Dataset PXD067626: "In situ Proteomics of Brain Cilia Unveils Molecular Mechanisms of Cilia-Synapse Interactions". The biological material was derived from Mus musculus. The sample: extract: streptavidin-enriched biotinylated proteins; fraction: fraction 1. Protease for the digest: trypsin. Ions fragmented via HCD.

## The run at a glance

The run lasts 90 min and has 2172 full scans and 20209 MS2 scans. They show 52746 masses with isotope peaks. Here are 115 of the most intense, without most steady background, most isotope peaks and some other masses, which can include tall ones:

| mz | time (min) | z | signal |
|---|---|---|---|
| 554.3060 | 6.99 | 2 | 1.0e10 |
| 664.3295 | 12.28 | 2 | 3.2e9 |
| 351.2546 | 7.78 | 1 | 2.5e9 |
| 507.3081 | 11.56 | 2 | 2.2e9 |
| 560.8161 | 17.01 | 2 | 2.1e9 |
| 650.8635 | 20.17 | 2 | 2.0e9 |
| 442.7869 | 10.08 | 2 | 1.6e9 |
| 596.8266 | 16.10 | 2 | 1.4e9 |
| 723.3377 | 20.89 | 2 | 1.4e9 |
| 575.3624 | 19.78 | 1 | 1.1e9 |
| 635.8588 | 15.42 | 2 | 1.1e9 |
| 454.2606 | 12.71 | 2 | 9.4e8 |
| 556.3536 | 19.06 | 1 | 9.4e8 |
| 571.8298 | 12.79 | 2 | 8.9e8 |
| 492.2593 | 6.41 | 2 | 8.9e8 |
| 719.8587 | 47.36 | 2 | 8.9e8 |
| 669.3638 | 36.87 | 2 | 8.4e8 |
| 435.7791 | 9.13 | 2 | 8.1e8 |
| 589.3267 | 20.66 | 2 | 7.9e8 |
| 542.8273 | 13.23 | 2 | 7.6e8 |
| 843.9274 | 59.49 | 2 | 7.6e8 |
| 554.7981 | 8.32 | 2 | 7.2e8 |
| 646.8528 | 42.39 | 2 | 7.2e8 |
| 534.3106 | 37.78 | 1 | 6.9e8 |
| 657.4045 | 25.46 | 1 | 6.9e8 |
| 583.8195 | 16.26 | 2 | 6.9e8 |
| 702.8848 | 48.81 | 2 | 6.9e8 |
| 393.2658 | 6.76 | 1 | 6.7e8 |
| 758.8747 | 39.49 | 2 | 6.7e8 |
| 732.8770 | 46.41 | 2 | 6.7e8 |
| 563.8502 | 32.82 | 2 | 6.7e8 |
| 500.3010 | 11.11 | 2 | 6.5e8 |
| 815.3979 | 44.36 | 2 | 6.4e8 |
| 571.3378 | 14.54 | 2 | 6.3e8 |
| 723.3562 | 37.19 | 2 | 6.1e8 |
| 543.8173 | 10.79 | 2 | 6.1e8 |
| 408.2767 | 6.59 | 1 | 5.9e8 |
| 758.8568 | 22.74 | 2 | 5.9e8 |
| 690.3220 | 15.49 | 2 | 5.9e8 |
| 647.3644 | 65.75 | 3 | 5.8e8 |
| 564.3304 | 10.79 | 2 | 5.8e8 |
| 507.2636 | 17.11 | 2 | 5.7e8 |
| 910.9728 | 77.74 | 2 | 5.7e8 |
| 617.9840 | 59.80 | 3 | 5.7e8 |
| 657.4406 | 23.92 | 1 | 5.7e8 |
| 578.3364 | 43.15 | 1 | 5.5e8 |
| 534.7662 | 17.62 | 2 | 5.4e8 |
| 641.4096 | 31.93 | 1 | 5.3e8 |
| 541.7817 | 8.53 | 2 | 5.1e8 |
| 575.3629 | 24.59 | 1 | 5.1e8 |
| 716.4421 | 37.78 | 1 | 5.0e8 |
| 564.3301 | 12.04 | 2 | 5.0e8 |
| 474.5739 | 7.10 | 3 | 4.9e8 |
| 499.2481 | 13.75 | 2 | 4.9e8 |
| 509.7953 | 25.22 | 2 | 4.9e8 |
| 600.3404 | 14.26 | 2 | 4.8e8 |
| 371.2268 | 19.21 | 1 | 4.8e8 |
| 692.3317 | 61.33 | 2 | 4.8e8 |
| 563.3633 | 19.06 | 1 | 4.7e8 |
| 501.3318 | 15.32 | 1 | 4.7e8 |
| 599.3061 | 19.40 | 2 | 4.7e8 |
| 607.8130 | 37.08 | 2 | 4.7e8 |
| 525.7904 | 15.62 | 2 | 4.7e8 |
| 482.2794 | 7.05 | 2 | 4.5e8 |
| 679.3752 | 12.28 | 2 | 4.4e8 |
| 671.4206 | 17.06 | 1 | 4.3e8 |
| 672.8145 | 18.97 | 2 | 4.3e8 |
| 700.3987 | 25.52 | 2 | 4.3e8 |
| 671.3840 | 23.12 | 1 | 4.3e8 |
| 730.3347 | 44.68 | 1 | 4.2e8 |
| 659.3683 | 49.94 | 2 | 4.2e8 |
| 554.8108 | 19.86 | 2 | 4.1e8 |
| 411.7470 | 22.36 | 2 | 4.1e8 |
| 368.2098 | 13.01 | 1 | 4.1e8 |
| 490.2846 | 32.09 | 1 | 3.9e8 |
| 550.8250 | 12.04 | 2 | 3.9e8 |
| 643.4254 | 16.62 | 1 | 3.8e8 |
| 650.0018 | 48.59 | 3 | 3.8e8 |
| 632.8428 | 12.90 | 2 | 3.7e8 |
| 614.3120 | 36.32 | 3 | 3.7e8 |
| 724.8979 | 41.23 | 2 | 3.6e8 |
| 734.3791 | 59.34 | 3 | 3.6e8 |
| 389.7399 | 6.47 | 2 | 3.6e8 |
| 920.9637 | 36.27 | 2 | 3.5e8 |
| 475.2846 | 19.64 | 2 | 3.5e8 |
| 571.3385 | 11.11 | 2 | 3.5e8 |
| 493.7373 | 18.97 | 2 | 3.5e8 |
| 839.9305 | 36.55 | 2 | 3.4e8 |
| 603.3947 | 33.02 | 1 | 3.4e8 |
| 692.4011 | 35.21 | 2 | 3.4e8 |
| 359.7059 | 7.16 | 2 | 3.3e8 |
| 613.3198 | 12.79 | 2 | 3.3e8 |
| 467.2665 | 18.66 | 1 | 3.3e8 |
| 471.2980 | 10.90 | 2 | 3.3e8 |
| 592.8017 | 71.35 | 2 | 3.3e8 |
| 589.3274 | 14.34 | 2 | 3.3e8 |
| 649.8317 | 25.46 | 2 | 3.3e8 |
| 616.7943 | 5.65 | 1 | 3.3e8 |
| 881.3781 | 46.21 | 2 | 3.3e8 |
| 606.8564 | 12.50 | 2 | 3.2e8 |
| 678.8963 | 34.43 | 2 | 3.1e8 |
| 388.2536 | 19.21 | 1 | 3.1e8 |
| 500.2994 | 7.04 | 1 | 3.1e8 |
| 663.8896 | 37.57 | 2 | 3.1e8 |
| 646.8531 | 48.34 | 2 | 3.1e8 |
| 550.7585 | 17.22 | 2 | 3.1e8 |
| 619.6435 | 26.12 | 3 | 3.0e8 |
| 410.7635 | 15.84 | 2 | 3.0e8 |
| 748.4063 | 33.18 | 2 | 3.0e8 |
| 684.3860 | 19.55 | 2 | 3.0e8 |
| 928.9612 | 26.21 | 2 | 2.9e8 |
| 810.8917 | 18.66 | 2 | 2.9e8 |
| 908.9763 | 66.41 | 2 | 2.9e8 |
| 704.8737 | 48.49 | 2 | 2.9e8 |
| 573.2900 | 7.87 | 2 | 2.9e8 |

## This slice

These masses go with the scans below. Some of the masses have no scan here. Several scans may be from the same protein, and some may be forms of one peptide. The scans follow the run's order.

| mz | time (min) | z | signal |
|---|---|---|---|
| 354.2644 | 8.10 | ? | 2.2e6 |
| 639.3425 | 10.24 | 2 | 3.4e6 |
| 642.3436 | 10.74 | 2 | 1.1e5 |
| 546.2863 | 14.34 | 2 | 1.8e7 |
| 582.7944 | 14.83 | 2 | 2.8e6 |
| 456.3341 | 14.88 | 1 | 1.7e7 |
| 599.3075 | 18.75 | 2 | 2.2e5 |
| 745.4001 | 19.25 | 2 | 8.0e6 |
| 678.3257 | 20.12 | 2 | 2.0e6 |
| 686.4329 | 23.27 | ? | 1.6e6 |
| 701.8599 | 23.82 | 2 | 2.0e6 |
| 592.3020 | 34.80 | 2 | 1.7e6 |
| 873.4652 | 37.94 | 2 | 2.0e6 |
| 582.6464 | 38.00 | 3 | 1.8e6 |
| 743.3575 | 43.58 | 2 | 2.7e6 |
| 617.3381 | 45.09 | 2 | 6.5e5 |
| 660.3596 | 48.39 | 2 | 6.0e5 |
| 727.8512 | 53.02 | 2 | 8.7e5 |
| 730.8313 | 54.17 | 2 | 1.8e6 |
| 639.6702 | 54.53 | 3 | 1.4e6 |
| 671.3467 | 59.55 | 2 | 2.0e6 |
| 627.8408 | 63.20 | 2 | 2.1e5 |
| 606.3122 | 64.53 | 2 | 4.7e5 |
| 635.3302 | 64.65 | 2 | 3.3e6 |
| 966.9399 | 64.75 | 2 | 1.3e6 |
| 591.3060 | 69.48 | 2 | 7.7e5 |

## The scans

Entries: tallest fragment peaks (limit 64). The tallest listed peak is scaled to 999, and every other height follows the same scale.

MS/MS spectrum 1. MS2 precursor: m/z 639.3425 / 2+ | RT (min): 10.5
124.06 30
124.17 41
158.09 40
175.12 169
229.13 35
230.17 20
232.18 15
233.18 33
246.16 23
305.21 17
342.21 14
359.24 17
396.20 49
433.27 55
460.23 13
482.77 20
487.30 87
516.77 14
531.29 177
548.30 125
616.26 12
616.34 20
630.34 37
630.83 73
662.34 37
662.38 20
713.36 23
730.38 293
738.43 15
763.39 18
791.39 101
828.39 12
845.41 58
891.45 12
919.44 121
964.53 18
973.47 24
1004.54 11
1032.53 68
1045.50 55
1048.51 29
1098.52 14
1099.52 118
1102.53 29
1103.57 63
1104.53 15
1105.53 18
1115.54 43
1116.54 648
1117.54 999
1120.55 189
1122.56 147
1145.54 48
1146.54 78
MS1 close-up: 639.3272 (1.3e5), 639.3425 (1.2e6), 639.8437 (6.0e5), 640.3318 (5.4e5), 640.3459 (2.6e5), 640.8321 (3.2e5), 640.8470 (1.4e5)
Assignments: 175.12 -> y1 | 246.16 -> y2 | 359.24 -> y3 | 487.30 -> y4 | 616.34 -> y5 | 730.38 -> y6 | 845.41 -> y7 | 433.27 -> b1 | 548.30 -> b2 | 662.34 -> b3 | 791.39 -> b4 | 919.44 -> b5 | 1032.53 -> b6 | 1103.57 -> b7 | 158.09 -> y1-NH3 | 229.13 -> y2-NH3 | 342.21 -> y3-NH3 | 713.36 -> y6-NH3 | 828.39 -> y7-NH3 | 763.39 -> a4 | 891.45 -> a5 | 1004.54 -> a6 | 630.34 -> p-H2O^2+ | 630.83 -> p-NH3^2+ | 305.21 -> tag ion
Call: [TMTpro]-QDNEQLAR [firm, 99%]
Source protein: Brefeldin A-inhibited guanine nucleotide-exchange protein 2 (Arfgef2, A2A5R2) (or a close relative)

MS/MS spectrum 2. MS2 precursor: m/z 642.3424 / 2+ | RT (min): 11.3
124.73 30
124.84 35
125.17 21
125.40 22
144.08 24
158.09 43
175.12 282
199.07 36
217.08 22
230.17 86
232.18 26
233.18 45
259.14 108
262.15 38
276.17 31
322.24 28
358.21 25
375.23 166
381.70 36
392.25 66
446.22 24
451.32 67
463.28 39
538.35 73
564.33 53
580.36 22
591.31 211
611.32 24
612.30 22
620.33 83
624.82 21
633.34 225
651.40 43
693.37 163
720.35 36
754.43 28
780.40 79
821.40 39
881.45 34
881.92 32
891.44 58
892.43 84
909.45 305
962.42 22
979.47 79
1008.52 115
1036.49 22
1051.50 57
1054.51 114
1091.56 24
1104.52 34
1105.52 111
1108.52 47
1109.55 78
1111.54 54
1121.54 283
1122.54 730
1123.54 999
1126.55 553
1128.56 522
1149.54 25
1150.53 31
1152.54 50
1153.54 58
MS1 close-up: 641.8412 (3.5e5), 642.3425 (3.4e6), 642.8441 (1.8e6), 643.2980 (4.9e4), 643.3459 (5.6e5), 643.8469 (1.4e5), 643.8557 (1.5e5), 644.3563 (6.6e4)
Assignments: 175.12 -> y1 | 276.17 -> y2 | 375.23 -> y3 | 591.31 -> y5 | 720.35 -> y6 | 821.40 -> y7 | 892.43 -> y8 | 392.25 -> b1 | 463.28 -> b2 | 564.33 -> b3 | 693.37 -> b4 | 780.40 -> b5 | 909.45 -> b6 | 1008.52 -> b7 | 1109.55 -> b8 | 158.09 -> y1-NH3 | 259.14 -> y2-NH3 | 358.21 -> y3-NH3 | 891.44 -> b6-H2O | 1091.56 -> b8-H2O | 881.45 -> a6 | 633.34 -> p-H2O^2+
Call: [TMTpro]-SATESEVTR [firm, 99%]
Source protein: Cytochrome b-c1 complex subunit 1, mitochondrial (Uqcrc1, Q9CZ13)

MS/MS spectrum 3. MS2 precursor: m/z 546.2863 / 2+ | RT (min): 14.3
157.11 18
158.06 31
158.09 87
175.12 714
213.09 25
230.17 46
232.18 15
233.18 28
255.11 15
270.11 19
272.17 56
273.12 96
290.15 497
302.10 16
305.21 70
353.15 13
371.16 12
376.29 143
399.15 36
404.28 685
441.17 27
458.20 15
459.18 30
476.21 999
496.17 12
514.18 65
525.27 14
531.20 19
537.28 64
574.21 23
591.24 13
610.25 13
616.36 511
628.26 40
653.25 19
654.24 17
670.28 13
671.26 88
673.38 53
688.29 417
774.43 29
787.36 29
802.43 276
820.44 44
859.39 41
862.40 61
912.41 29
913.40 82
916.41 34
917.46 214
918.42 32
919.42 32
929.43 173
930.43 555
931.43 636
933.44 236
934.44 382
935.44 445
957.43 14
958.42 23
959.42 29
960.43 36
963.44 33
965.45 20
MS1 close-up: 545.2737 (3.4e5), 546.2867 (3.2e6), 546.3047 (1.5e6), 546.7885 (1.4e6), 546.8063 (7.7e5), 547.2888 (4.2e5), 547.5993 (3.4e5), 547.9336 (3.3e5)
Assignments: 175.12 -> y1 | 290.15 -> y2 | 476.21 -> y4 | 591.24 -> y5 | 688.29 -> y6 | 404.28 -> b1 | 616.36 -> b3 | 673.38 -> b4 | 802.43 -> b5 | 917.46 -> b6 | 157.11 -> y1-H2O | 158.09 -> y1-NH3 | 273.12 -> y2-NH3 | 458.20 -> y4-H2O | 459.18 -> y4-NH3 | 574.21 -> y5-NH3 | 670.28 -> y6-H2O | 671.26 -> y6-NH3 | 376.29 -> a1 | 774.43 -> a5 | 537.28 -> p-H2O^2+ | 213.09 -> int. PD | 270.11 -> int. PDG | 302.10 -> int. DGE | 399.15 -> int. PDGE | 514.18 -> int. PDGED | 305.21 -> tag ion
Call: [TMTpro]-VPDGEDR [firm, 99%]
Source protein: Reticulon-3 (Rtn3, Q9ES97)

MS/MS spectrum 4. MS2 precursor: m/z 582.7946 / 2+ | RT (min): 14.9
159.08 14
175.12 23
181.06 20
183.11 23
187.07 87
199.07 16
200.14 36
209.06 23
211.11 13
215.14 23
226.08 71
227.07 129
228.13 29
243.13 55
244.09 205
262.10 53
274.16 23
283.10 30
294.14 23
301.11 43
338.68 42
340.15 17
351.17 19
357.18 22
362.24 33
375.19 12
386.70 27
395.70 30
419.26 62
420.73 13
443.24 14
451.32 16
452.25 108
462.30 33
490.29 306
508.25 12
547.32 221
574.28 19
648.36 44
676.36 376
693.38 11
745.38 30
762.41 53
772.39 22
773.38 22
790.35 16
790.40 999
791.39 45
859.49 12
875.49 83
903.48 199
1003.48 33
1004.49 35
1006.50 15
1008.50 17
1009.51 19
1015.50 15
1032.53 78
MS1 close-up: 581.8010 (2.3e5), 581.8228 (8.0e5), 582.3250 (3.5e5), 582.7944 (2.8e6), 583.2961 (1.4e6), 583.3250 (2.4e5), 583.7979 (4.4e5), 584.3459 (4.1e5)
Assignments: 262.10 -> y2 | 375.19 -> y3 | 362.24 -> b1 | 419.26 -> b2 | 490.29 -> b3 | 547.32 -> b4 | 676.36 -> b5 | 790.40 -> b6 | 903.48 -> b7 | 1032.53 -> b8 | 244.09 -> y2-H2O | 357.18 -> y3-H2O | 772.39 -> b6-H2O | 773.38 -> b6-NH3 | 1015.50 -> b8-NH3 | 462.30 -> a3 | 648.36 -> a5 | 762.41 -> a6 | 875.49 -> a7 | 574.28 -> p-NH3^2+ | 159.08 -> int. GE-CO | 187.07 -> int. GE | 200.14 -> int. NL-CO | 215.14 -> int. LE-CO | 228.13 -> int. NL | 243.13 -> int. LE | 283.10 -> int. GEN-H2O | 301.11 -> int. GEN
Call: [TMTpro]-GGAGENLEN [firm, 99%]
Source protein: Lysophospholipase D GDPD1 (Gdpd1, Q9CRY7)

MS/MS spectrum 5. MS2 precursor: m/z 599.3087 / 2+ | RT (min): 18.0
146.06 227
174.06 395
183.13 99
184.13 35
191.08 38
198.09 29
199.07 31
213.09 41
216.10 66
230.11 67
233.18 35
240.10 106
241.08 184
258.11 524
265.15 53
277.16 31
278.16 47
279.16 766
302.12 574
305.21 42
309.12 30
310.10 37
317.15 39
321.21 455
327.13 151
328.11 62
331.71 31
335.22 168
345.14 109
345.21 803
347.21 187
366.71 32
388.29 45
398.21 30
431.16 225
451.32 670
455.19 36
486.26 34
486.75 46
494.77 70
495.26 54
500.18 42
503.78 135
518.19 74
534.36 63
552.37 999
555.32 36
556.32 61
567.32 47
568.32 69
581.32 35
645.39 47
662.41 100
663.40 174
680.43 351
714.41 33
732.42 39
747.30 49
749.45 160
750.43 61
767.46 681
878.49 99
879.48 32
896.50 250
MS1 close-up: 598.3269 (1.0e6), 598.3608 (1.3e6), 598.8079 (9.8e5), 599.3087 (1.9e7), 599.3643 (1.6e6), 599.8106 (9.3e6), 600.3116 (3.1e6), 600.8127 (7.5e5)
Assignments: 451.32 -> y1 | 552.37 -> y2 | 680.43 -> y3 | 767.46 -> y4 | 896.50 -> y5 | 174.06 -> b1 | 302.12 -> b2 | 431.16 -> b3 | 518.19 -> b4 | 747.30 -> b6 | 534.36 -> y2-H2O | 662.41 -> y3-H2O | 663.40 -> y3-NH3 | 749.45 -> y4-H2O | 750.43 -> y4-NH3 | 878.49 -> y5-H2O | 879.48 -> y5-NH3 | 503.78 -> y6-H2O^2+ | 500.18 -> b4-H2O | 146.06 -> a1 | 198.09 -> int. SQ-H2O | 216.10 -> int. SQ | 230.11 -> int. QT | 240.10 -> int. QE-H2O | 258.11 -> int. QE | 317.15 -> int. SQT | 327.13 -> int. QES-H2O | 345.14 -> int. QES | 305.21 -> tag ion
Call: [Acetyl]-MQESQTK[TMTpro] [firm, 99%]
Source protein: Brefeldin A-inhibited guanine nucleotide-exchange protein 2 (Arfgef2, A2A5R2)

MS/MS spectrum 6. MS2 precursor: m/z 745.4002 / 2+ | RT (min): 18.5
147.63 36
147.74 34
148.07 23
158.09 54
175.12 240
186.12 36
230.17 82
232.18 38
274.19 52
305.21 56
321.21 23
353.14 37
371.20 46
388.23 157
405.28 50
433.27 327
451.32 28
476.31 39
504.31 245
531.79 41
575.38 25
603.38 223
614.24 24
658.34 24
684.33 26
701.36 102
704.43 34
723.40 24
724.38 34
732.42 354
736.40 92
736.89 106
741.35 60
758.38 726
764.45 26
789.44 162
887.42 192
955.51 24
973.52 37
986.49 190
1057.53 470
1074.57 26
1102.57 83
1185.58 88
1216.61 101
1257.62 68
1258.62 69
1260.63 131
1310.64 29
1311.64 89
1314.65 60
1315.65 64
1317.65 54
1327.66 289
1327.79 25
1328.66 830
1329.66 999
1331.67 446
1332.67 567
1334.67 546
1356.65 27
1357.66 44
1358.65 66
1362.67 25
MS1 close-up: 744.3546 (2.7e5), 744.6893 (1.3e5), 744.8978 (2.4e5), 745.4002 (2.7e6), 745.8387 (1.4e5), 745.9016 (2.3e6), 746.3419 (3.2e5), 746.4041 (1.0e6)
Assignments: 175.12 -> y1 | 274.19 -> y2 | 388.23 -> y3 | 701.36 -> y6 | 758.38 -> y7 | 887.42 -> y8 | 986.49 -> y9 | 1057.53 -> y10 | 433.27 -> b1 | 504.31 -> b2 | 603.38 -> b3 | 732.42 -> b4 | 789.44 -> b5 | 973.52 -> b7 | 1102.57 -> b8 | 1216.61 -> b9 | 158.09 -> y1-NH3 | 371.20 -> y3-NH3 | 684.33 -> y6-NH3 | 741.35 -> y7-NH3 | 955.51 -> b7-H2O | 405.28 -> a1 | 476.31 -> a2 | 575.38 -> a3 | 704.43 -> a4 | 1074.57 -> a8 | 736.40 -> p-H2O^2+ | 736.89 -> p-NH3^2+ | 305.21 -> tag ion
Call: [TMTpro]-QAVEGPSENVR [firm, 99%]
Source protein: Cytochrome b-c1 complex subunit 1, mitochondrial (Uqcrc1, Q9CZ13)

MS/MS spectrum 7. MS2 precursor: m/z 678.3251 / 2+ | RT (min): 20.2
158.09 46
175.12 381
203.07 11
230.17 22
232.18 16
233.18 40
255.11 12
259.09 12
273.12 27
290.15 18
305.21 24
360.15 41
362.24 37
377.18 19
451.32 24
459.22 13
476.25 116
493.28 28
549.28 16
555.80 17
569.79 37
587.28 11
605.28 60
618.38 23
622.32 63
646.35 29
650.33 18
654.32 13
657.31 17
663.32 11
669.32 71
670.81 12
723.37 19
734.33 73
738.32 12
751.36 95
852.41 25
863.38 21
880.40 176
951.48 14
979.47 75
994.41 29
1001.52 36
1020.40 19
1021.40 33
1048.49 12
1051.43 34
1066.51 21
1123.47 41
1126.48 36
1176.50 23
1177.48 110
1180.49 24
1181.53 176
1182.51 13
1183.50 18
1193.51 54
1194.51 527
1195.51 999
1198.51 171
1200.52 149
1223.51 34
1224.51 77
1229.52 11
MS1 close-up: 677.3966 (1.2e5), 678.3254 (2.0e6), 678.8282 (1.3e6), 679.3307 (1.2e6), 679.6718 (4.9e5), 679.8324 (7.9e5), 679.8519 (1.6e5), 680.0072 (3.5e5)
Assignments: 175.12 -> y1 | 290.15 -> y2 | 377.18 -> y3 | 476.25 -> y4 | 605.28 -> y5 | 734.33 -> y6 | 863.38 -> y7 | 994.41 -> y8 | 362.24 -> b1 | 493.28 -> b2 | 622.32 -> b3 | 751.36 -> b4 | 880.40 -> b5 | 979.47 -> b6 | 1066.51 -> b7 | 1181.53 -> b8 | 158.09 -> y1-NH3 | 273.12 -> y2-NH3 | 360.15 -> y3-NH3 | 459.22 -> y4-NH3 | 587.28 -> y5-H2O | 1048.49 -> b7-H2O | 723.37 -> a4 | 852.41 -> a5 | 951.48 -> a6 | 669.32 -> p-H2O^2+ | 305.21 -> tag ion
Call: [TMTpro]-GMEEEVSDR [firm, 99%]
Source protein: Brefeldin A-inhibited guanine nucleotide-exchange protein 2 (Arfgef2, A2A5R2)

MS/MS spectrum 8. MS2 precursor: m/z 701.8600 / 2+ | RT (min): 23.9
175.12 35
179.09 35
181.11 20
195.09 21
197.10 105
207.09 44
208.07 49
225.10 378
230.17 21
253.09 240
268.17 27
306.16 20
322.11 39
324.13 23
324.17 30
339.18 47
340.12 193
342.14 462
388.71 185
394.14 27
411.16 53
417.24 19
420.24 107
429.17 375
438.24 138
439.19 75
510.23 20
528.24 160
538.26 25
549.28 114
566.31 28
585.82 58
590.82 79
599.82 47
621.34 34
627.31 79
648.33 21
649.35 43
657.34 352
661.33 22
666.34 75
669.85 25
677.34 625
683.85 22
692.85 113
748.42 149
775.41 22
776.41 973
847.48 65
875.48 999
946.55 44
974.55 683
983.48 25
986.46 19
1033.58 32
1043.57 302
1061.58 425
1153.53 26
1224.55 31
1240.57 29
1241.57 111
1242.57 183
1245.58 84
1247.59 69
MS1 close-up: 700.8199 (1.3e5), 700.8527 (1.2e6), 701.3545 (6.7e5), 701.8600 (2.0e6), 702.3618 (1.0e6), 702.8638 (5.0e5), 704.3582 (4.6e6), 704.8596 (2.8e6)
Assignments: 342.14 -> y3 | 429.17 -> y4 | 528.24 -> y5 | 627.31 -> y6 | 983.48 -> y9 | 420.24 -> b1 | 549.28 -> b2 | 677.34 -> b3 | 776.41 -> b4 | 875.48 -> b5 | 974.55 -> b6 | 1061.58 -> b7 | 599.82 -> b8^2+ | 657.34 -> b9^2+ | 324.13 -> y3-H2O | 411.16 -> y4-H2O | 510.23 -> y5-H2O | 1043.57 -> b7-H2O | 590.82 -> b8-H2O^2+ | 648.33 -> b9-H2O^2+ | 649.35 -> a3 | 748.42 -> a4 | 847.48 -> a5 | 946.55 -> a6 | 1033.58 -> a7 | 692.85 -> p-H2O^2+ | 197.10 -> int. SH-CO | 207.09 -> int. SH-H2O | 225.10 -> int. SH | 253.09 -> int. HD | 306.16 -> int. VSH-H2O | 322.11 -> int. SHD-H2O | 324.17 -> int. VSH | 340.12 -> int. SHD | 439.19 -> int. VSHD
Call: [TMTpro]-DEQVVVSHDA [firm, 99%]
Source protein: Lysophospholipase D GDPD1 (Gdpd1, Q9CRY7)

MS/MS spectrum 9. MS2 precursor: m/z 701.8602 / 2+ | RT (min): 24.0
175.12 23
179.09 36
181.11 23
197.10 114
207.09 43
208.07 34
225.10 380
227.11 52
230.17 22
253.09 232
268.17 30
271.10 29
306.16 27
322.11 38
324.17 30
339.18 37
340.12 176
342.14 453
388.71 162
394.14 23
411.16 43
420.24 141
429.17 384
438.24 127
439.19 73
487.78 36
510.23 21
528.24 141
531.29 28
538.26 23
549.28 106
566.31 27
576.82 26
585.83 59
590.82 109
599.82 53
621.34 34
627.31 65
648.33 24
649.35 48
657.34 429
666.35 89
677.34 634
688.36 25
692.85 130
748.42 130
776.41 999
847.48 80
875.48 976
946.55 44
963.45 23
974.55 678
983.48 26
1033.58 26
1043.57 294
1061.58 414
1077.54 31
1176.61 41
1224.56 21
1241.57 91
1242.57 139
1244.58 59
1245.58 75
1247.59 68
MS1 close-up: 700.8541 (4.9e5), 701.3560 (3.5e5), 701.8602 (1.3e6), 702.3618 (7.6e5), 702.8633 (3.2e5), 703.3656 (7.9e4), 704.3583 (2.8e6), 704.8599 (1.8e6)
Same precursor as scan 8 and at about the same time. Shared peaks include that scan's b7, b8^2+, b9^2+, y3, y4, y5, y6 and y9.
Assignments: 342.14 -> y3 | 429.17 -> y4 | 528.24 -> y5 | 627.31 -> y6 | 983.48 -> y9 | 420.24 -> b1 | 549.28 -> b2 | 677.34 -> b3 | 776.41 -> b4 | 875.48 -> b5 | 974.55 -> b6 | 1061.58 -> b7 | 599.82 -> b8^2+ | 657.34 -> b9^2+ | 411.16 -> y4-H2O | 510.23 -> y5-H2O | 1043.57 -> b7-H2O | 590.82 -> b8-H2O^2+ | 648.33 -> b9-H2O^2+ | 649.35 -> a3 | 748.42 -> a4 | 847.48 -> a5 | 946.55 -> a6 | 1033.58 -> a7 | 692.85 -> p-H2O^2+ | 197.10 -> int. SH-CO | 207.09 -> int. SH-H2O | 225.10 -> int. SH | 253.09 -> int. HD | 306.16 -> int. VSH-H2O | 322.11 -> int. SHD-H2O | 324.17 -> int. VSH | 340.12 -> int. SHD | 439.19 -> int. VSHD
Call: [TMTpro]-DEQVVVSHDA [firm, 99%]
Source protein: Lysophospholipase D GDPD1 (Gdpd1, Q9CRY7)

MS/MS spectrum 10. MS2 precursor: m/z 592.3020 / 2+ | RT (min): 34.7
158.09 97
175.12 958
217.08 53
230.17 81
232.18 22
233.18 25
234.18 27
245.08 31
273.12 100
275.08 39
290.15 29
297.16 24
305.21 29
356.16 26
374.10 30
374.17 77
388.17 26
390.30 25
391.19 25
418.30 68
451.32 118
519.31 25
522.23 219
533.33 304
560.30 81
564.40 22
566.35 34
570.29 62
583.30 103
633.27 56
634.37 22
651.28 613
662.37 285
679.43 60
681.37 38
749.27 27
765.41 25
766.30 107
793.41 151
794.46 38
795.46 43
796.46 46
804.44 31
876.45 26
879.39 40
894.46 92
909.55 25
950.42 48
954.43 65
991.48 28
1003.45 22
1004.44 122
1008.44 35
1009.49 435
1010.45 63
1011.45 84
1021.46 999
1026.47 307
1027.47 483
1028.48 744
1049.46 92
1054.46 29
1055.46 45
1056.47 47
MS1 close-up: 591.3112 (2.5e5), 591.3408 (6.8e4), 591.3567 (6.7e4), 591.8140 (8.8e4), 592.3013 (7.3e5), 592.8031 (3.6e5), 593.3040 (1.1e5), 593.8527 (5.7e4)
Assignments: 175.12 -> y1 | 290.15 -> y2 | 391.19 -> y3 | 522.23 -> y4 | 651.28 -> y5 | 766.30 -> y6 | 418.30 -> b1 | 533.33 -> b2 | 662.37 -> b3 | 793.41 -> b4 | 894.46 -> b5 | 1009.49 -> b6 | 158.09 -> y1-NH3 | 273.12 -> y2-NH3 | 374.17 -> y3-NH3 | 633.27 -> y5-H2O | 749.27 -> y6-NH3 | 876.45 -> b5-H2O | 991.48 -> b6-H2O | 390.30 -> a1 | 634.37 -> a3 | 765.41 -> a4 | 583.30 -> p-H2O^2+ | 217.08 -> int. TD | 245.08 -> int. DE | 305.21 -> tag ion
Call: [TMTpro]-LDEMTDR [firm, 99%]
Source protein: Probable ATP-dependent RNA helicase DDX23 (Ddx23, D3Z0M9)

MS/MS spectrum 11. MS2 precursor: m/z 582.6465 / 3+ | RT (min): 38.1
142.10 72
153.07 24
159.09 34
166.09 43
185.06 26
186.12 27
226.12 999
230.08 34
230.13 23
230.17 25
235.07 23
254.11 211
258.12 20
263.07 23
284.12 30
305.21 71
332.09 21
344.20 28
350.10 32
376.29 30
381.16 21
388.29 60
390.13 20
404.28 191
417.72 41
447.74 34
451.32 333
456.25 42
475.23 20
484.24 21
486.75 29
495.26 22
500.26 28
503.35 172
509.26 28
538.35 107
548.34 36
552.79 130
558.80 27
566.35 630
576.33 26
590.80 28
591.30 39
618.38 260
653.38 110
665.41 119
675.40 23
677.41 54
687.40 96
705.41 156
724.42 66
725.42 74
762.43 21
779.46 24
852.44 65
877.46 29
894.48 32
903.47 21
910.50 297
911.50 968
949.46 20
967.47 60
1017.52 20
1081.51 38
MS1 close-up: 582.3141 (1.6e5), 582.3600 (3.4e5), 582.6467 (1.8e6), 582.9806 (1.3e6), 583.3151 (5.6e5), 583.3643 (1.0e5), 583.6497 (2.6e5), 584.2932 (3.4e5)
Assignments: 451.32 -> y1 | 566.35 -> y2 | 665.41 -> y3 | 779.46 -> y4 | 894.48 -> y5 | 404.28 -> b1 | 503.35 -> b2 | 618.38 -> b3 | 705.41 -> b4 | 852.44 -> b5 | 967.47 -> b6 | 1081.51 -> b7 | 548.34 -> y2-H2O | 762.43 -> y4-NH3 | 877.46 -> y5-NH3 | 687.40 -> b4-H2O | 903.47 -> b6-CH4SO | 949.46 -> b6-H2O | 1017.52 -> b7-CH4SO | 376.29 -> a1 | 677.41 -> a4 | 332.09 -> int. DSM[Oxidation]-H2O | 350.10 -> int. DSM[Oxidation] | 305.21 -> tag ion
Call: [TMTpro]-VVDSM[Oxidation]DNVDK[TMTpro] [firm, 99%]
Source protein: Large ribosomal subunit protein uL29m (Mrpl47, Q8K2Y7)

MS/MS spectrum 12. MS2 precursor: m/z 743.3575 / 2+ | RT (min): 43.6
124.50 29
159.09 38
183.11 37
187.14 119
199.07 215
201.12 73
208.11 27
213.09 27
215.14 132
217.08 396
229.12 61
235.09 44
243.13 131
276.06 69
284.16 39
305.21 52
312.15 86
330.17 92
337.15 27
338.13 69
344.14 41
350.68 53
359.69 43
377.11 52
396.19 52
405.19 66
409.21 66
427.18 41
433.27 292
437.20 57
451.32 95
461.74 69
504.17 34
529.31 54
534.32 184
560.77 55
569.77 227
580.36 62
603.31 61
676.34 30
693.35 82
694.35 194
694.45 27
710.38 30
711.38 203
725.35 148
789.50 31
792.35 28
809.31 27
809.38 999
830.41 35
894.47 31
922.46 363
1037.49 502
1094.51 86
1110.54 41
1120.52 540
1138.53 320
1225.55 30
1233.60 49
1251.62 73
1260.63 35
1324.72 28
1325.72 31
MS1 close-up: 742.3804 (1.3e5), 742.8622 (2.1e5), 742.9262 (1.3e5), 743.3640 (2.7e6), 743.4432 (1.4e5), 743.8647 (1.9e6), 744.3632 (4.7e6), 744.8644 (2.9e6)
Assignments: 235.09 -> y2 | 433.27 -> b1 | 534.32 -> b2 | 694.35 -> b3 | 809.38 -> b4 | 922.46 -> b5 | 1037.49 -> b6 | 1138.53 -> b7 | 1251.62 -> b8 | 217.08 -> y2-H2O | 330.17 -> y3-H2O | 676.34 -> b3-H2O | 1120.52 -> b7-H2O | 1233.60 -> b8-H2O | 894.47 -> a5 | 1110.54 -> a7 | 187.14 -> int. TL-CO | 201.12 -> int. DL-CO | 215.14 -> int. TL | 229.12 -> int. DL | 243.13 -> int. LE | 276.06 -> int. C[Carbamidomethyl]D | 344.14 -> int. DLD | 377.11 -> int. TC[Carbamidomethyl]D | 504.17 -> int. C[Carbamidomethyl]DLD | 305.21 -> tag ion
Call: [TMTpro]-QTC[Carbamidomethyl]DLDTLES [firm, 99%]
Source protein: UDP-glucose:glycoprotein glucosyltransferase 1 (Uggt1, Q6P5E4)

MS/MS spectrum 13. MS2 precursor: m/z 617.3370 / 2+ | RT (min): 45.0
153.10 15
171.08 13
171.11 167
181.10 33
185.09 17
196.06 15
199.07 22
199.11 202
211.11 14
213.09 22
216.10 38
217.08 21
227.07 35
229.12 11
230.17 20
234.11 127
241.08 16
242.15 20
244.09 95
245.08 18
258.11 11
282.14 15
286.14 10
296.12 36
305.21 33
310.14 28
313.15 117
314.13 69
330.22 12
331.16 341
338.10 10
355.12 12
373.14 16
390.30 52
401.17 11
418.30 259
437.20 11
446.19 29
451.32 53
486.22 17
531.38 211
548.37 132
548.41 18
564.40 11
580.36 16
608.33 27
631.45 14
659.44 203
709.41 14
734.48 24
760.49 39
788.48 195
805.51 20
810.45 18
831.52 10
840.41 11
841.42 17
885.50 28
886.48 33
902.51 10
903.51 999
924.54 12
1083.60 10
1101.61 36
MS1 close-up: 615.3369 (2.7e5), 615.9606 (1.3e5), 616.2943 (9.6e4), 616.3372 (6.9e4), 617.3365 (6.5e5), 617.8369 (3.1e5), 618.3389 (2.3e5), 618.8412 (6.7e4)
Assignments: 234.11 -> y2 | 331.16 -> y3 | 446.19 -> y4 | 418.30 -> b1 | 531.38 -> b2 | 659.44 -> b3 | 788.48 -> b4 | 903.51 -> b5 | 1101.61 -> b7 | 216.10 -> y2-H2O | 217.08 -> y2-NH3 | 313.15 -> y3-H2O | 314.13 -> y3-NH3 | 885.50 -> b5-H2O | 886.48 -> b5-NH3 | 1083.60 -> b7-H2O | 390.30 -> a1 | 631.45 -> a3 | 760.49 -> a4 | 608.33 -> p-H2O^2+ | 171.11 -> int. PT-CO | 181.10 -> int. PT-H2O | 185.09 -> int. DP-CO | 199.11 -> int. PT | 213.09 -> int. DP | 227.07 -> int. ED-H2O | 242.15 -> int. LQ | 245.08 -> int. ED | 258.11 -> int. QE | 355.12 -> int. QED-H2O | 373.14 -> int. QED | 486.22 -> int. LQED | 305.21 -> tag ion
Call: [TMTpro]-ILQEDPTN [firm, 99%]
Source protein: ER membrane protein complex subunit 2 (Emc2, Q9CRD2)

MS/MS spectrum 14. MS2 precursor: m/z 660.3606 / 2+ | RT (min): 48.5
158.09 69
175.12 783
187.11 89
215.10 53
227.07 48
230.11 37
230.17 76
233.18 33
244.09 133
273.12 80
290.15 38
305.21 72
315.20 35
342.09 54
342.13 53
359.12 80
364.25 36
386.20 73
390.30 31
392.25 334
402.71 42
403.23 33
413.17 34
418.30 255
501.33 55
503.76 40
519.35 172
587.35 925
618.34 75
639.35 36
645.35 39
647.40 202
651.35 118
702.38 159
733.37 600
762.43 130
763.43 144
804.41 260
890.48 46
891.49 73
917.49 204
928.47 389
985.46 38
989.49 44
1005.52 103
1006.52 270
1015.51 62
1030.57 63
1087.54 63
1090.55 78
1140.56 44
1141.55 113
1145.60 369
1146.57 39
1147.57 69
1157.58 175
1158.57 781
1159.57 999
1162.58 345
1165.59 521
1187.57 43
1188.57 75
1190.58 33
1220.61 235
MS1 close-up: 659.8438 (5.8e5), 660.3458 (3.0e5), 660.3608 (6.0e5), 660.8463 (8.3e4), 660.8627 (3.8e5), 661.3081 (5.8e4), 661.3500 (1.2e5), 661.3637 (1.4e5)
Assignments: 175.12 -> y1 | 290.15 -> y2 | 403.23 -> y3 | 587.35 -> y5 | 702.38 -> y6 | 928.47 -> y8 | 392.25 -> b1 | 618.34 -> b3 | 733.37 -> b4 | 804.41 -> b5 | 917.49 -> b6 | 1030.57 -> b7 | 1145.60 -> b8 | 158.09 -> y1-NH3 | 273.12 -> y2-NH3 | 386.20 -> y3-NH3 | 364.25 -> a1 | 651.35 -> p-H2O^2+ | 342.13 -> int. PED | 413.17 -> int. PEDA | 305.21 -> tag ion
Call: [TMTpro]-SPEDALLDR [firm, 99%]
Source protein: A-kinase anchor protein 9 (Akap9, Q70FJ1)

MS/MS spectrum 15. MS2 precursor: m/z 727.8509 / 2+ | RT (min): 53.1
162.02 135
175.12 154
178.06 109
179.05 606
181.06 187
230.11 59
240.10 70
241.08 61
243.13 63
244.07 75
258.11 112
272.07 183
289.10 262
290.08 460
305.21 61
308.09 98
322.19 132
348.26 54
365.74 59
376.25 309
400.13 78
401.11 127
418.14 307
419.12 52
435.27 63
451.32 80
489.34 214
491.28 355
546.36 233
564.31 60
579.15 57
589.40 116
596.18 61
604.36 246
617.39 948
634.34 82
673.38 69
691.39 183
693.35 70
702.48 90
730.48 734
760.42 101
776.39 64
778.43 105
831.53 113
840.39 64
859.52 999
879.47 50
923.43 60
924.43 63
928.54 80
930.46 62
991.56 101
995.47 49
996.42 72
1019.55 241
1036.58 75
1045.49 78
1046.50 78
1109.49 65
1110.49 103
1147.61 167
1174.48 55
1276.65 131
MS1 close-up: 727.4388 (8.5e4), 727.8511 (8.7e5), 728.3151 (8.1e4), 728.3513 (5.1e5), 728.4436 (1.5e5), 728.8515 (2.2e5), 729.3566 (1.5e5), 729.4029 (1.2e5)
Assignments: 179.05 -> y1 | 308.09 -> y2 | 596.18 -> y4 | 376.25 -> b1 | 489.34 -> b2 | 546.36 -> b3 | 617.39 -> b4 | 730.48 -> b5 | 859.52 -> b6 | 1019.55 -> b7 | 1147.61 -> b8 | 1276.65 -> b9 | 290.08 -> y2-H2O | 418.14 -> y3-H2O | 419.12 -> y3-NH3 | 579.15 -> y4-NH3 | 348.26 -> a1 | 589.40 -> a4 | 702.48 -> a5 | 831.53 -> a6 | 991.56 -> a7 | 230.11 -> int. QE-CO | 240.10 -> int. QE-H2O | 243.13 -> int. LE | 258.11 -> int. QE | 289.10 -> int. C[Carbamidomethyl]Q | 305.21 -> tag ion
Call: [TMTpro]-ALGALEC[Carbamidomethyl]QEC[Carbamidomethyl] [firm, 99%]
Source protein: Brefeldin A-inhibited guanine nucleotide-exchange protein 2 (Arfgef2, A2A5R2)

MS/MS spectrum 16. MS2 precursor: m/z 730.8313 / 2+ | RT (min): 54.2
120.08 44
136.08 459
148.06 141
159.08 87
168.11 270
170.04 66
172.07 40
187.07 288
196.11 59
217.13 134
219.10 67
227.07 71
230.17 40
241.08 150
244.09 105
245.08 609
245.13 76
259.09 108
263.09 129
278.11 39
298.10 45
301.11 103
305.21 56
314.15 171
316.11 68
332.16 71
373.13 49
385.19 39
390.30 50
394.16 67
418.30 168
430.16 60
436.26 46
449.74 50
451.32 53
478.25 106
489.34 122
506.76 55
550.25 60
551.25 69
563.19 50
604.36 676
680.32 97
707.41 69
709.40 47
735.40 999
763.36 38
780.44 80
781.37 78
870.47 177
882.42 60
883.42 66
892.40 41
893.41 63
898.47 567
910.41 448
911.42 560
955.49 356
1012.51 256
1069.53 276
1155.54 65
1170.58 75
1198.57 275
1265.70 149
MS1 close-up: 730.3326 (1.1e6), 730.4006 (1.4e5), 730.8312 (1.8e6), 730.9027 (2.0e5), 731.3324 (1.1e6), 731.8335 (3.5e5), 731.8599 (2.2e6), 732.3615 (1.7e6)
Assignments: 263.09 -> y2 | 563.19 -> y6 | 418.30 -> b1 | 489.34 -> b2 | 604.36 -> b3 | 735.40 -> b4 | 898.47 -> b5 | 955.49 -> b6 | 1012.51 -> b7 | 1069.53 -> b8 | 1198.57 -> b9 | 245.08 -> y2-H2O | 390.30 -> a1 | 707.41 -> a4 | 870.47 -> a5 | 1170.58 -> a9 | 159.08 -> int. AD-CO | 172.07 -> int. GGG | 187.07 -> int. AD | 241.08 -> int. EE-H2O | 244.09 -> int. GGE | 259.09 -> int. EE | 278.11 -> int. YGG | 298.10 -> int. GEE-H2O | 301.11 -> int. GGGE | 316.11 -> int. GEE | 373.13 -> int. GGEE | 136.08 -> Y immonium | 305.21 -> tag ion
Call: [TMTpro]-LADMYGGGEED [firm, 99%]
Source protein: Cadherin-4 (Cdh4, P39038)

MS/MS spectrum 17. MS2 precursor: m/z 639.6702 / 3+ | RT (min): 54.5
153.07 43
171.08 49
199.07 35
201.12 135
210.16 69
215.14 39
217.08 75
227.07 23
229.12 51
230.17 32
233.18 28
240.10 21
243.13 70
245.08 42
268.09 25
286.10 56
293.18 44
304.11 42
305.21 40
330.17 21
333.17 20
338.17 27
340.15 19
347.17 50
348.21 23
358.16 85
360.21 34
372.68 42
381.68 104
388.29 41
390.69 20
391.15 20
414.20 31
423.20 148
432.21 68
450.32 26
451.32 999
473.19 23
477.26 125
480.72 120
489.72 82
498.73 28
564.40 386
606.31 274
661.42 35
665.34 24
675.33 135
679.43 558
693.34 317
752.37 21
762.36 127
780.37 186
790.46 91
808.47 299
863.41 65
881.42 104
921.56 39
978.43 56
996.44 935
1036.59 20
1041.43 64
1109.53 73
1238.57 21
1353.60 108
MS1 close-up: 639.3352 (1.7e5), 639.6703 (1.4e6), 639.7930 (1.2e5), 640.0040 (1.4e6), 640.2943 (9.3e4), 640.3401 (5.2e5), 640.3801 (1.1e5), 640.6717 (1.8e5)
Assignments: 451.32 -> y1 | 564.40 -> y2 | 679.43 -> y3 | 808.47 -> y4 | 921.56 -> y5 | 1036.59 -> y6 | 477.26 -> b2 | 606.31 -> b3 | 693.34 -> b4 | 780.37 -> b5 | 881.42 -> b6 | 996.44 -> b7 | 1109.53 -> b8 | 1238.57 -> b9 | 1353.60 -> b10 | 661.42 -> y3-H2O | 790.46 -> y4-H2O | 675.33 -> b4-H2O | 762.36 -> b5-H2O | 863.41 -> b6-H2O | 978.43 -> b7-H2O | 665.34 -> a4 | 752.37 -> a5 | 199.07 -> int. ES-H2O | 201.12 -> int. DL-CO | 215.14 -> int. LE-CO | 217.08 -> int. ES | 227.07 -> int. DE-H2O | 229.12 -> int. DL | 243.13 -> int. LE | 245.08 -> int. DE | 286.10 -> int. ESS-H2O | 304.11 -> int. ESS | 330.17 -> int. TDL | 340.15 -> int. DLE-H2O | 358.16 -> int. DLE | 391.15 -> int. SSTD | 473.19 -> int. DLED | 305.21 -> tag ion
Call: [TMTpro]-GDESSTDLEDLK[TMTpro] [firm, 99%]
Source protein: Protein spire homolog 1 (Spire1, Q52KF3)

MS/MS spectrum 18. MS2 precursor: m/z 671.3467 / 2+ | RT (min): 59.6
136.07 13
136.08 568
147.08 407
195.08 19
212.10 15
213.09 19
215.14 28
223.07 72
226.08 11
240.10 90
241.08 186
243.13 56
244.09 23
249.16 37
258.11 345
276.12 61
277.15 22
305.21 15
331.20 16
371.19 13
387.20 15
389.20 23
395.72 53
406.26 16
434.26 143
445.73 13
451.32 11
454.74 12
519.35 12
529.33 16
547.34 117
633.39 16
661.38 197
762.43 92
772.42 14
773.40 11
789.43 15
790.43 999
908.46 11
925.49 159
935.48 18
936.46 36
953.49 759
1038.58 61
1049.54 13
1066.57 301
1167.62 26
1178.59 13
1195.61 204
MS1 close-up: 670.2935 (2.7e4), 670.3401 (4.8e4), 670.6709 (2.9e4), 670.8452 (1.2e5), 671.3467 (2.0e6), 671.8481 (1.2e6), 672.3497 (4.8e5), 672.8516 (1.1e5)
Assignments: 147.08 -> y1 | 276.12 -> y2 | 389.20 -> y3 | 434.26 -> b1 | 547.34 -> b2 | 661.38 -> b3 | 790.43 -> b4 | 953.49 -> b5 | 1066.57 -> b6 | 1195.61 -> b7 | 258.11 -> y2-H2O | 371.19 -> y3-H2O | 529.33 -> b2-H2O | 772.42 -> b4-H2O | 773.40 -> b4-NH3 | 935.48 -> b5-H2O | 936.46 -> b5-NH3 | 1049.54 -> b6-NH3 | 1178.59 -> b7-NH3 | 406.26 -> a1 | 519.35 -> a2 | 633.39 -> a3 | 762.43 -> a4 | 925.49 -> a5 | 1038.58 -> a6 | 1167.62 -> a7 | 215.14 -> int. LE-CO | 226.08 -> int. NE-H2O | 243.13 -> int. LE | 244.09 -> int. NE | 249.16 -> int. YL-CO | 277.15 -> int. YL | 136.08 -> Y immonium | 305.21 -> tag ion
Call: [TMTpro]-ELNEYLEQ [firm, 99%]
Source protein: ER membrane protein complex subunit 2 (Emc2, Q9CRD2)

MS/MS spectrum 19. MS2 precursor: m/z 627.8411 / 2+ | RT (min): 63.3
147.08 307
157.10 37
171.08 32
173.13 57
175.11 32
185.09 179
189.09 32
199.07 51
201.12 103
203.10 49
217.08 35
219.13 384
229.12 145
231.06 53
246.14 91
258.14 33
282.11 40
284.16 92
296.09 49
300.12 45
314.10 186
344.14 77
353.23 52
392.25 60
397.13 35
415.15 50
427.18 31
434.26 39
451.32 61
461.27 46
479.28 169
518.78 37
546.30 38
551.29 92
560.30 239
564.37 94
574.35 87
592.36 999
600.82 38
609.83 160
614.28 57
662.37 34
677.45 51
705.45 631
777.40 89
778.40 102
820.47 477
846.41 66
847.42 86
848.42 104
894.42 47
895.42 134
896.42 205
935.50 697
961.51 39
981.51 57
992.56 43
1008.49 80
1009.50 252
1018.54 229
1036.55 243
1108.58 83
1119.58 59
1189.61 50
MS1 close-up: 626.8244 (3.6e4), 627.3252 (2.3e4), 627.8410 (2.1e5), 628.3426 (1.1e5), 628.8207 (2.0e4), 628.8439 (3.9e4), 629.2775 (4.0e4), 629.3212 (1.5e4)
Assignments: 219.13 -> y2 | 392.25 -> b1 | 479.28 -> b2 | 592.36 -> b3 | 705.45 -> b4 | 820.47 -> b5 | 935.50 -> b6 | 1036.55 -> b7 | 201.12 -> y2-H2O | 461.27 -> b2-H2O | 574.35 -> b3-H2O | 1018.54 -> b7-H2O | 1119.58 -> b8-H2O | 564.37 -> a3 | 677.45 -> a4 | 175.11 -> int. TT-CO | 185.09 -> int. TT-H2O | 189.09 -> int. DT-CO | 199.07 -> int. DT-H2O | 203.10 -> int. TT | 217.08 -> int. DT | 229.12 -> int. LD | 231.06 -> int. DD | 344.14 -> int. LDD
Call: [TMTpro]-SSLLDDTTV [firm, 99%]
Source protein: TBC domain-containing protein kinase-like protein (Tbck, Q8BM85)

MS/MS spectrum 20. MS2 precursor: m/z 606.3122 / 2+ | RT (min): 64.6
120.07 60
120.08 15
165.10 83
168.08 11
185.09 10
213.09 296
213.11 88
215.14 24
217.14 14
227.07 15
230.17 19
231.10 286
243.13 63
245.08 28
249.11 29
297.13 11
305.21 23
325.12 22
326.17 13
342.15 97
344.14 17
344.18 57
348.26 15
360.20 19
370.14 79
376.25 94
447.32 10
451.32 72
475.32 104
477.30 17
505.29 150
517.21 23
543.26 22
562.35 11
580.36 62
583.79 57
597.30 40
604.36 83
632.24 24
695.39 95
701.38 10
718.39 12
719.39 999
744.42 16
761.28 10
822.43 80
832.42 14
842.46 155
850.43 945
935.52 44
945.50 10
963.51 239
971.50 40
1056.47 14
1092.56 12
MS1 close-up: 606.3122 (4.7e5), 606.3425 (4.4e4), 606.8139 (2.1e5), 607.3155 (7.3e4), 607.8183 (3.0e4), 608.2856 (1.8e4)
Assignments: 120.07 -> y1 | 249.11 -> y2 | 376.25 -> b1 | 475.32 -> b2 | 604.36 -> b3 | 719.39 -> b4 | 850.43 -> b5 | 963.51 -> b6 | 1092.56 -> b7 | 231.10 -> y2-H2O | 344.18 -> y3-H2O | 701.38 -> b4-H2O | 832.42 -> b5-H2O | 945.50 -> b6-H2O | 348.26 -> a1 | 447.32 -> a2 | 822.43 -> a5 | 935.52 -> a6 | 597.30 -> p-H2O^2+ | 215.14 -> int. LE-CO | 227.07 -> int. ED-H2O | 243.13 -> int. LE | 245.08 -> int. ED | 344.14 -> int. VED | 305.21 -> tag ion
Call: [TMTpro]-AVEDMLET [firm, 99%]
Source protein: ER membrane protein complex subunit 2 (Emc2, Q9CRD2)

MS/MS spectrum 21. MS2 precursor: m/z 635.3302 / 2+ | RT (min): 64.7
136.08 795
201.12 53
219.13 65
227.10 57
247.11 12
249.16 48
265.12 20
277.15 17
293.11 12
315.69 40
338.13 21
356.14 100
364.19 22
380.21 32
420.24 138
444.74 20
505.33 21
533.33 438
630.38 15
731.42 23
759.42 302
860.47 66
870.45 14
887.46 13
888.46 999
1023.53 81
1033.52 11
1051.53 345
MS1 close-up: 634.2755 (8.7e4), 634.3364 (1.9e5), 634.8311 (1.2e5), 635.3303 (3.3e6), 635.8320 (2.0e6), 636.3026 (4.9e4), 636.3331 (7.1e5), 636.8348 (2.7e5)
Assignments: 219.13 -> y2 | 420.24 -> b1 | 533.33 -> b2 | 630.38 -> b3 | 759.42 -> b4 | 888.46 -> b5 | 1051.53 -> b6 | 201.12 -> y2-H2O | 364.19 -> y3-H2O | 870.45 -> b5-H2O | 1033.52 -> b6-H2O | 505.33 -> a2 | 731.42 -> a4 | 860.47 -> a5 | 1023.53 -> a6 | 227.10 -> int. PE | 249.16 -> int. YL-CO | 265.12 -> int. EY-CO | 277.15 -> int. YL | 293.11 -> int. EY | 338.13 -> int. PEE-H2O | 356.14 -> int. PEE | 136.08 -> Y immonium
Call: [TMTpro]-DLPEEYLS [firm, 99%]
Source protein: Brefeldin A-inhibited guanine nucleotide-exchange protein 2 (Arfgef2, A2A5R2) (or a close relative)

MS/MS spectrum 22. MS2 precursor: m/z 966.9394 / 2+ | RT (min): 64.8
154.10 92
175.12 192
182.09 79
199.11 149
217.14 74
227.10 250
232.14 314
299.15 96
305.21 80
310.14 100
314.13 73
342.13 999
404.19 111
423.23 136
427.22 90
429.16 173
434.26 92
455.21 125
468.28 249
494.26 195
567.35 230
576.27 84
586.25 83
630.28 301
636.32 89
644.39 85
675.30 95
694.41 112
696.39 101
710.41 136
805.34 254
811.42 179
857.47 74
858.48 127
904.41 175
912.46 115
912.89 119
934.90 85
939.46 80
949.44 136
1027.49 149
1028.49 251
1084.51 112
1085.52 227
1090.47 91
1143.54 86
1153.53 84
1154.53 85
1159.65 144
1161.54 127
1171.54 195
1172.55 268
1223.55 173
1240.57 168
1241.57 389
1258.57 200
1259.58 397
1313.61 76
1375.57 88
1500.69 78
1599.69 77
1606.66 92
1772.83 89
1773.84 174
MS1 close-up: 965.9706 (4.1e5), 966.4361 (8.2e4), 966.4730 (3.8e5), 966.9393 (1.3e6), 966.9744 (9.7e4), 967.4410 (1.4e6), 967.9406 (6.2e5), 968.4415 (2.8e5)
Assignments: 675.30 -> y6 | 468.28 -> b1 | 567.35 -> b2 | 696.39 -> b3 | 811.42 -> b4 | 912.46 -> b5 | 1027.49 -> b6 | 1084.51 -> b7 | 1171.54 -> b8 | 1258.57 -> b9 | 1599.69 -> b12 | 1153.53 -> b8-H2O | 1240.57 -> b9-H2O | 1143.54 -> a8 | 305.21 -> tag ion | 1154.53 -> b8-H2O isotope | 1172.55 -> b8 isotope
Call: [TMTpro]-YVEDTDGSSPEDLMA [firm, 99%]
Source protein: Reticulon-3 (Rtn3, Q9ES97)

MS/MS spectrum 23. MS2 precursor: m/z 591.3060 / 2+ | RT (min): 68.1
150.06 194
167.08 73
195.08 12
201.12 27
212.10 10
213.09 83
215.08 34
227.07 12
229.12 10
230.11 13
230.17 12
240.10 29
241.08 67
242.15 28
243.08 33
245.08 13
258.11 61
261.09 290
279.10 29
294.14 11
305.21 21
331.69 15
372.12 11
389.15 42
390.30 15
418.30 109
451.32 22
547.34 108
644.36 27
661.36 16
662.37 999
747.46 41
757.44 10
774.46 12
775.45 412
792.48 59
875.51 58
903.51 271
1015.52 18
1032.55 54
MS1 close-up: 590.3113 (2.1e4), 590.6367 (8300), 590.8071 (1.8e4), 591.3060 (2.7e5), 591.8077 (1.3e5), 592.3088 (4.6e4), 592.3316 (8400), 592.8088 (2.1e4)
Assignments: 150.06 -> y1 | 279.10 -> y2 | 418.30 -> b1 | 547.34 -> b2 | 662.37 -> b3 | 775.45 -> b4 | 903.51 -> b5 | 1032.55 -> b6 | 261.09 -> y2-H2O | 389.15 -> y3-H2O | 644.36 -> b3-H2O | 757.44 -> b4-H2O | 1015.52 -> b6-NH3 | 390.30 -> a1 | 747.46 -> a4 | 875.51 -> a5 | 201.12 -> int. DL-CO | 227.07 -> int. ED-H2O | 229.12 -> int. DL | 230.11 -> int. QE-CO | 240.10 -> int. QE-H2O | 242.15 -> int. LQ | 245.08 -> int. ED | 258.11 -> int. QE | 305.21 -> tag ion
Call: [TMTpro]-LEDLQEM [firm, 99%]
Source protein: Kalirin (Kalrn, A2CG49)

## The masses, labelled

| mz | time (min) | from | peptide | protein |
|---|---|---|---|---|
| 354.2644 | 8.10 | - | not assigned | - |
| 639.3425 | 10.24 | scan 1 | [TMTpro]-QDNEQLAR | Arfgef2 (or a close relative) |
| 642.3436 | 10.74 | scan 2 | [TMTpro]-SATESEVTR | Uqcrc1 |
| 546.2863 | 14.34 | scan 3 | [TMTpro]-VPDGEDR | Rtn3 |
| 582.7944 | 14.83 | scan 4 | [TMTpro]-GGAGENLEN | Gdpd1 |
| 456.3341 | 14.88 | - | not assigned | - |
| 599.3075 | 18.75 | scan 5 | [Acetyl]-MQESQTK[TMTpro] | Arfgef2 |
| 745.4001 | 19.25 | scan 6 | [TMTpro]-QAVEGPSENVR | Uqcrc1 |
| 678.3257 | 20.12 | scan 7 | [TMTpro]-GMEEEVSDR | Arfgef2 |
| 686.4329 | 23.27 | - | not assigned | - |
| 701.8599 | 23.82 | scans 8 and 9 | [TMTpro]-DEQVVVSHDA | Gdpd1 |
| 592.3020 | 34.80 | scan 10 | [TMTpro]-LDEMTDR | Ddx23 |
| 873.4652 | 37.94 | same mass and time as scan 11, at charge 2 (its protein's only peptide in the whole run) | [TMTpro]-VVDSM[Oxidation]DNVDK[TMTpro] | Mrpl47 (rests on one peptide) |
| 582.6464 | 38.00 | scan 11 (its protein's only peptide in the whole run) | [TMTpro]-VVDSM[Oxidation]DNVDK[TMTpro] | Mrpl47 (rests on one peptide) |
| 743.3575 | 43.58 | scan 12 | [TMTpro]-QTC[Carbamidomethyl]DLDTLES | Uggt1 |
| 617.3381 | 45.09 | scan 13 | [TMTpro]-ILQEDPTN | Emc2 |
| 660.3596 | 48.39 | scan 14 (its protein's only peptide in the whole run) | [TMTpro]-SPEDALLDR | Akap9 (rests on one peptide) |
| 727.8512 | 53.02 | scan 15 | [TMTpro]-ALGALEC[Carbamidomethyl]QEC[Carbamidomethyl] | Arfgef2 |
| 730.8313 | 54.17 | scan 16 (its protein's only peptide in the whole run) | [TMTpro]-LADMYGGGEED | Cdh4 (rests on one peptide) |
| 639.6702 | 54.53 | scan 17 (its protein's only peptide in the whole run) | [TMTpro]-GDESSTDLEDLK[TMTpro] | Spire1 (rests on one peptide) |
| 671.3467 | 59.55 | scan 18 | [TMTpro]-ELNEYLEQ | Emc2 |
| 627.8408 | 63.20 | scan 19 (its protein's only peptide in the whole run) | [TMTpro]-SSLLDDTTV | Tbck (rests on one peptide) |
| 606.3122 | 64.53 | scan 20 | [TMTpro]-AVEDMLET | Emc2 |
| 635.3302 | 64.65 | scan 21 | [TMTpro]-DLPEEYLS | Arfgef2 (or a close relative) |
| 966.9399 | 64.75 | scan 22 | [TMTpro]-YVEDTDGSSPEDLMA | Rtn3 |
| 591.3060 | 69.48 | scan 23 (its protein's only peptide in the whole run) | [TMTpro]-LEDLQEM | Kalrn (rests on one peptide) |

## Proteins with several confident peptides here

- Scans 1, 5, 7, 15 and 21: 5 peptides of Brefeldin A-inhibited guanine nucleotide-exchange protein 2 (Arfgef2, A2A5R2). These scans cover residues 1-7, 323-332, 816-823, 1445-1452 and 1500-1508 of its 1792 residues. 2 of the peptides could also come from a close relative.
- Scans 2 and 6: 2 peptides of Cytochrome b-c1 complex subunit 1, mitochondrial (Uqcrc1, Q9CZ13). These scans cover residues 199-209 and 382-390 of its 480 residues.
- Scans 3 and 22: 2 peptides of Reticulon-3 (Rtn3, Q9ES97). These scans cover residues 192-198 and 589-603 of its 964 residues.
- Scans 4, 8 and 9: 2 peptides of Lysophospholipase D GDPD1 (Gdpd1, Q9CRY7). These scans cover residues 47-55 and 80-89 of its 314 residues.
- Scans 13, 18 and 20: 3 peptides of ER membrane protein complex subunit 2 (Emc2, Q9CRD2). These scans cover residues 113-120, 143-150 and 284-291 of its 297 residues.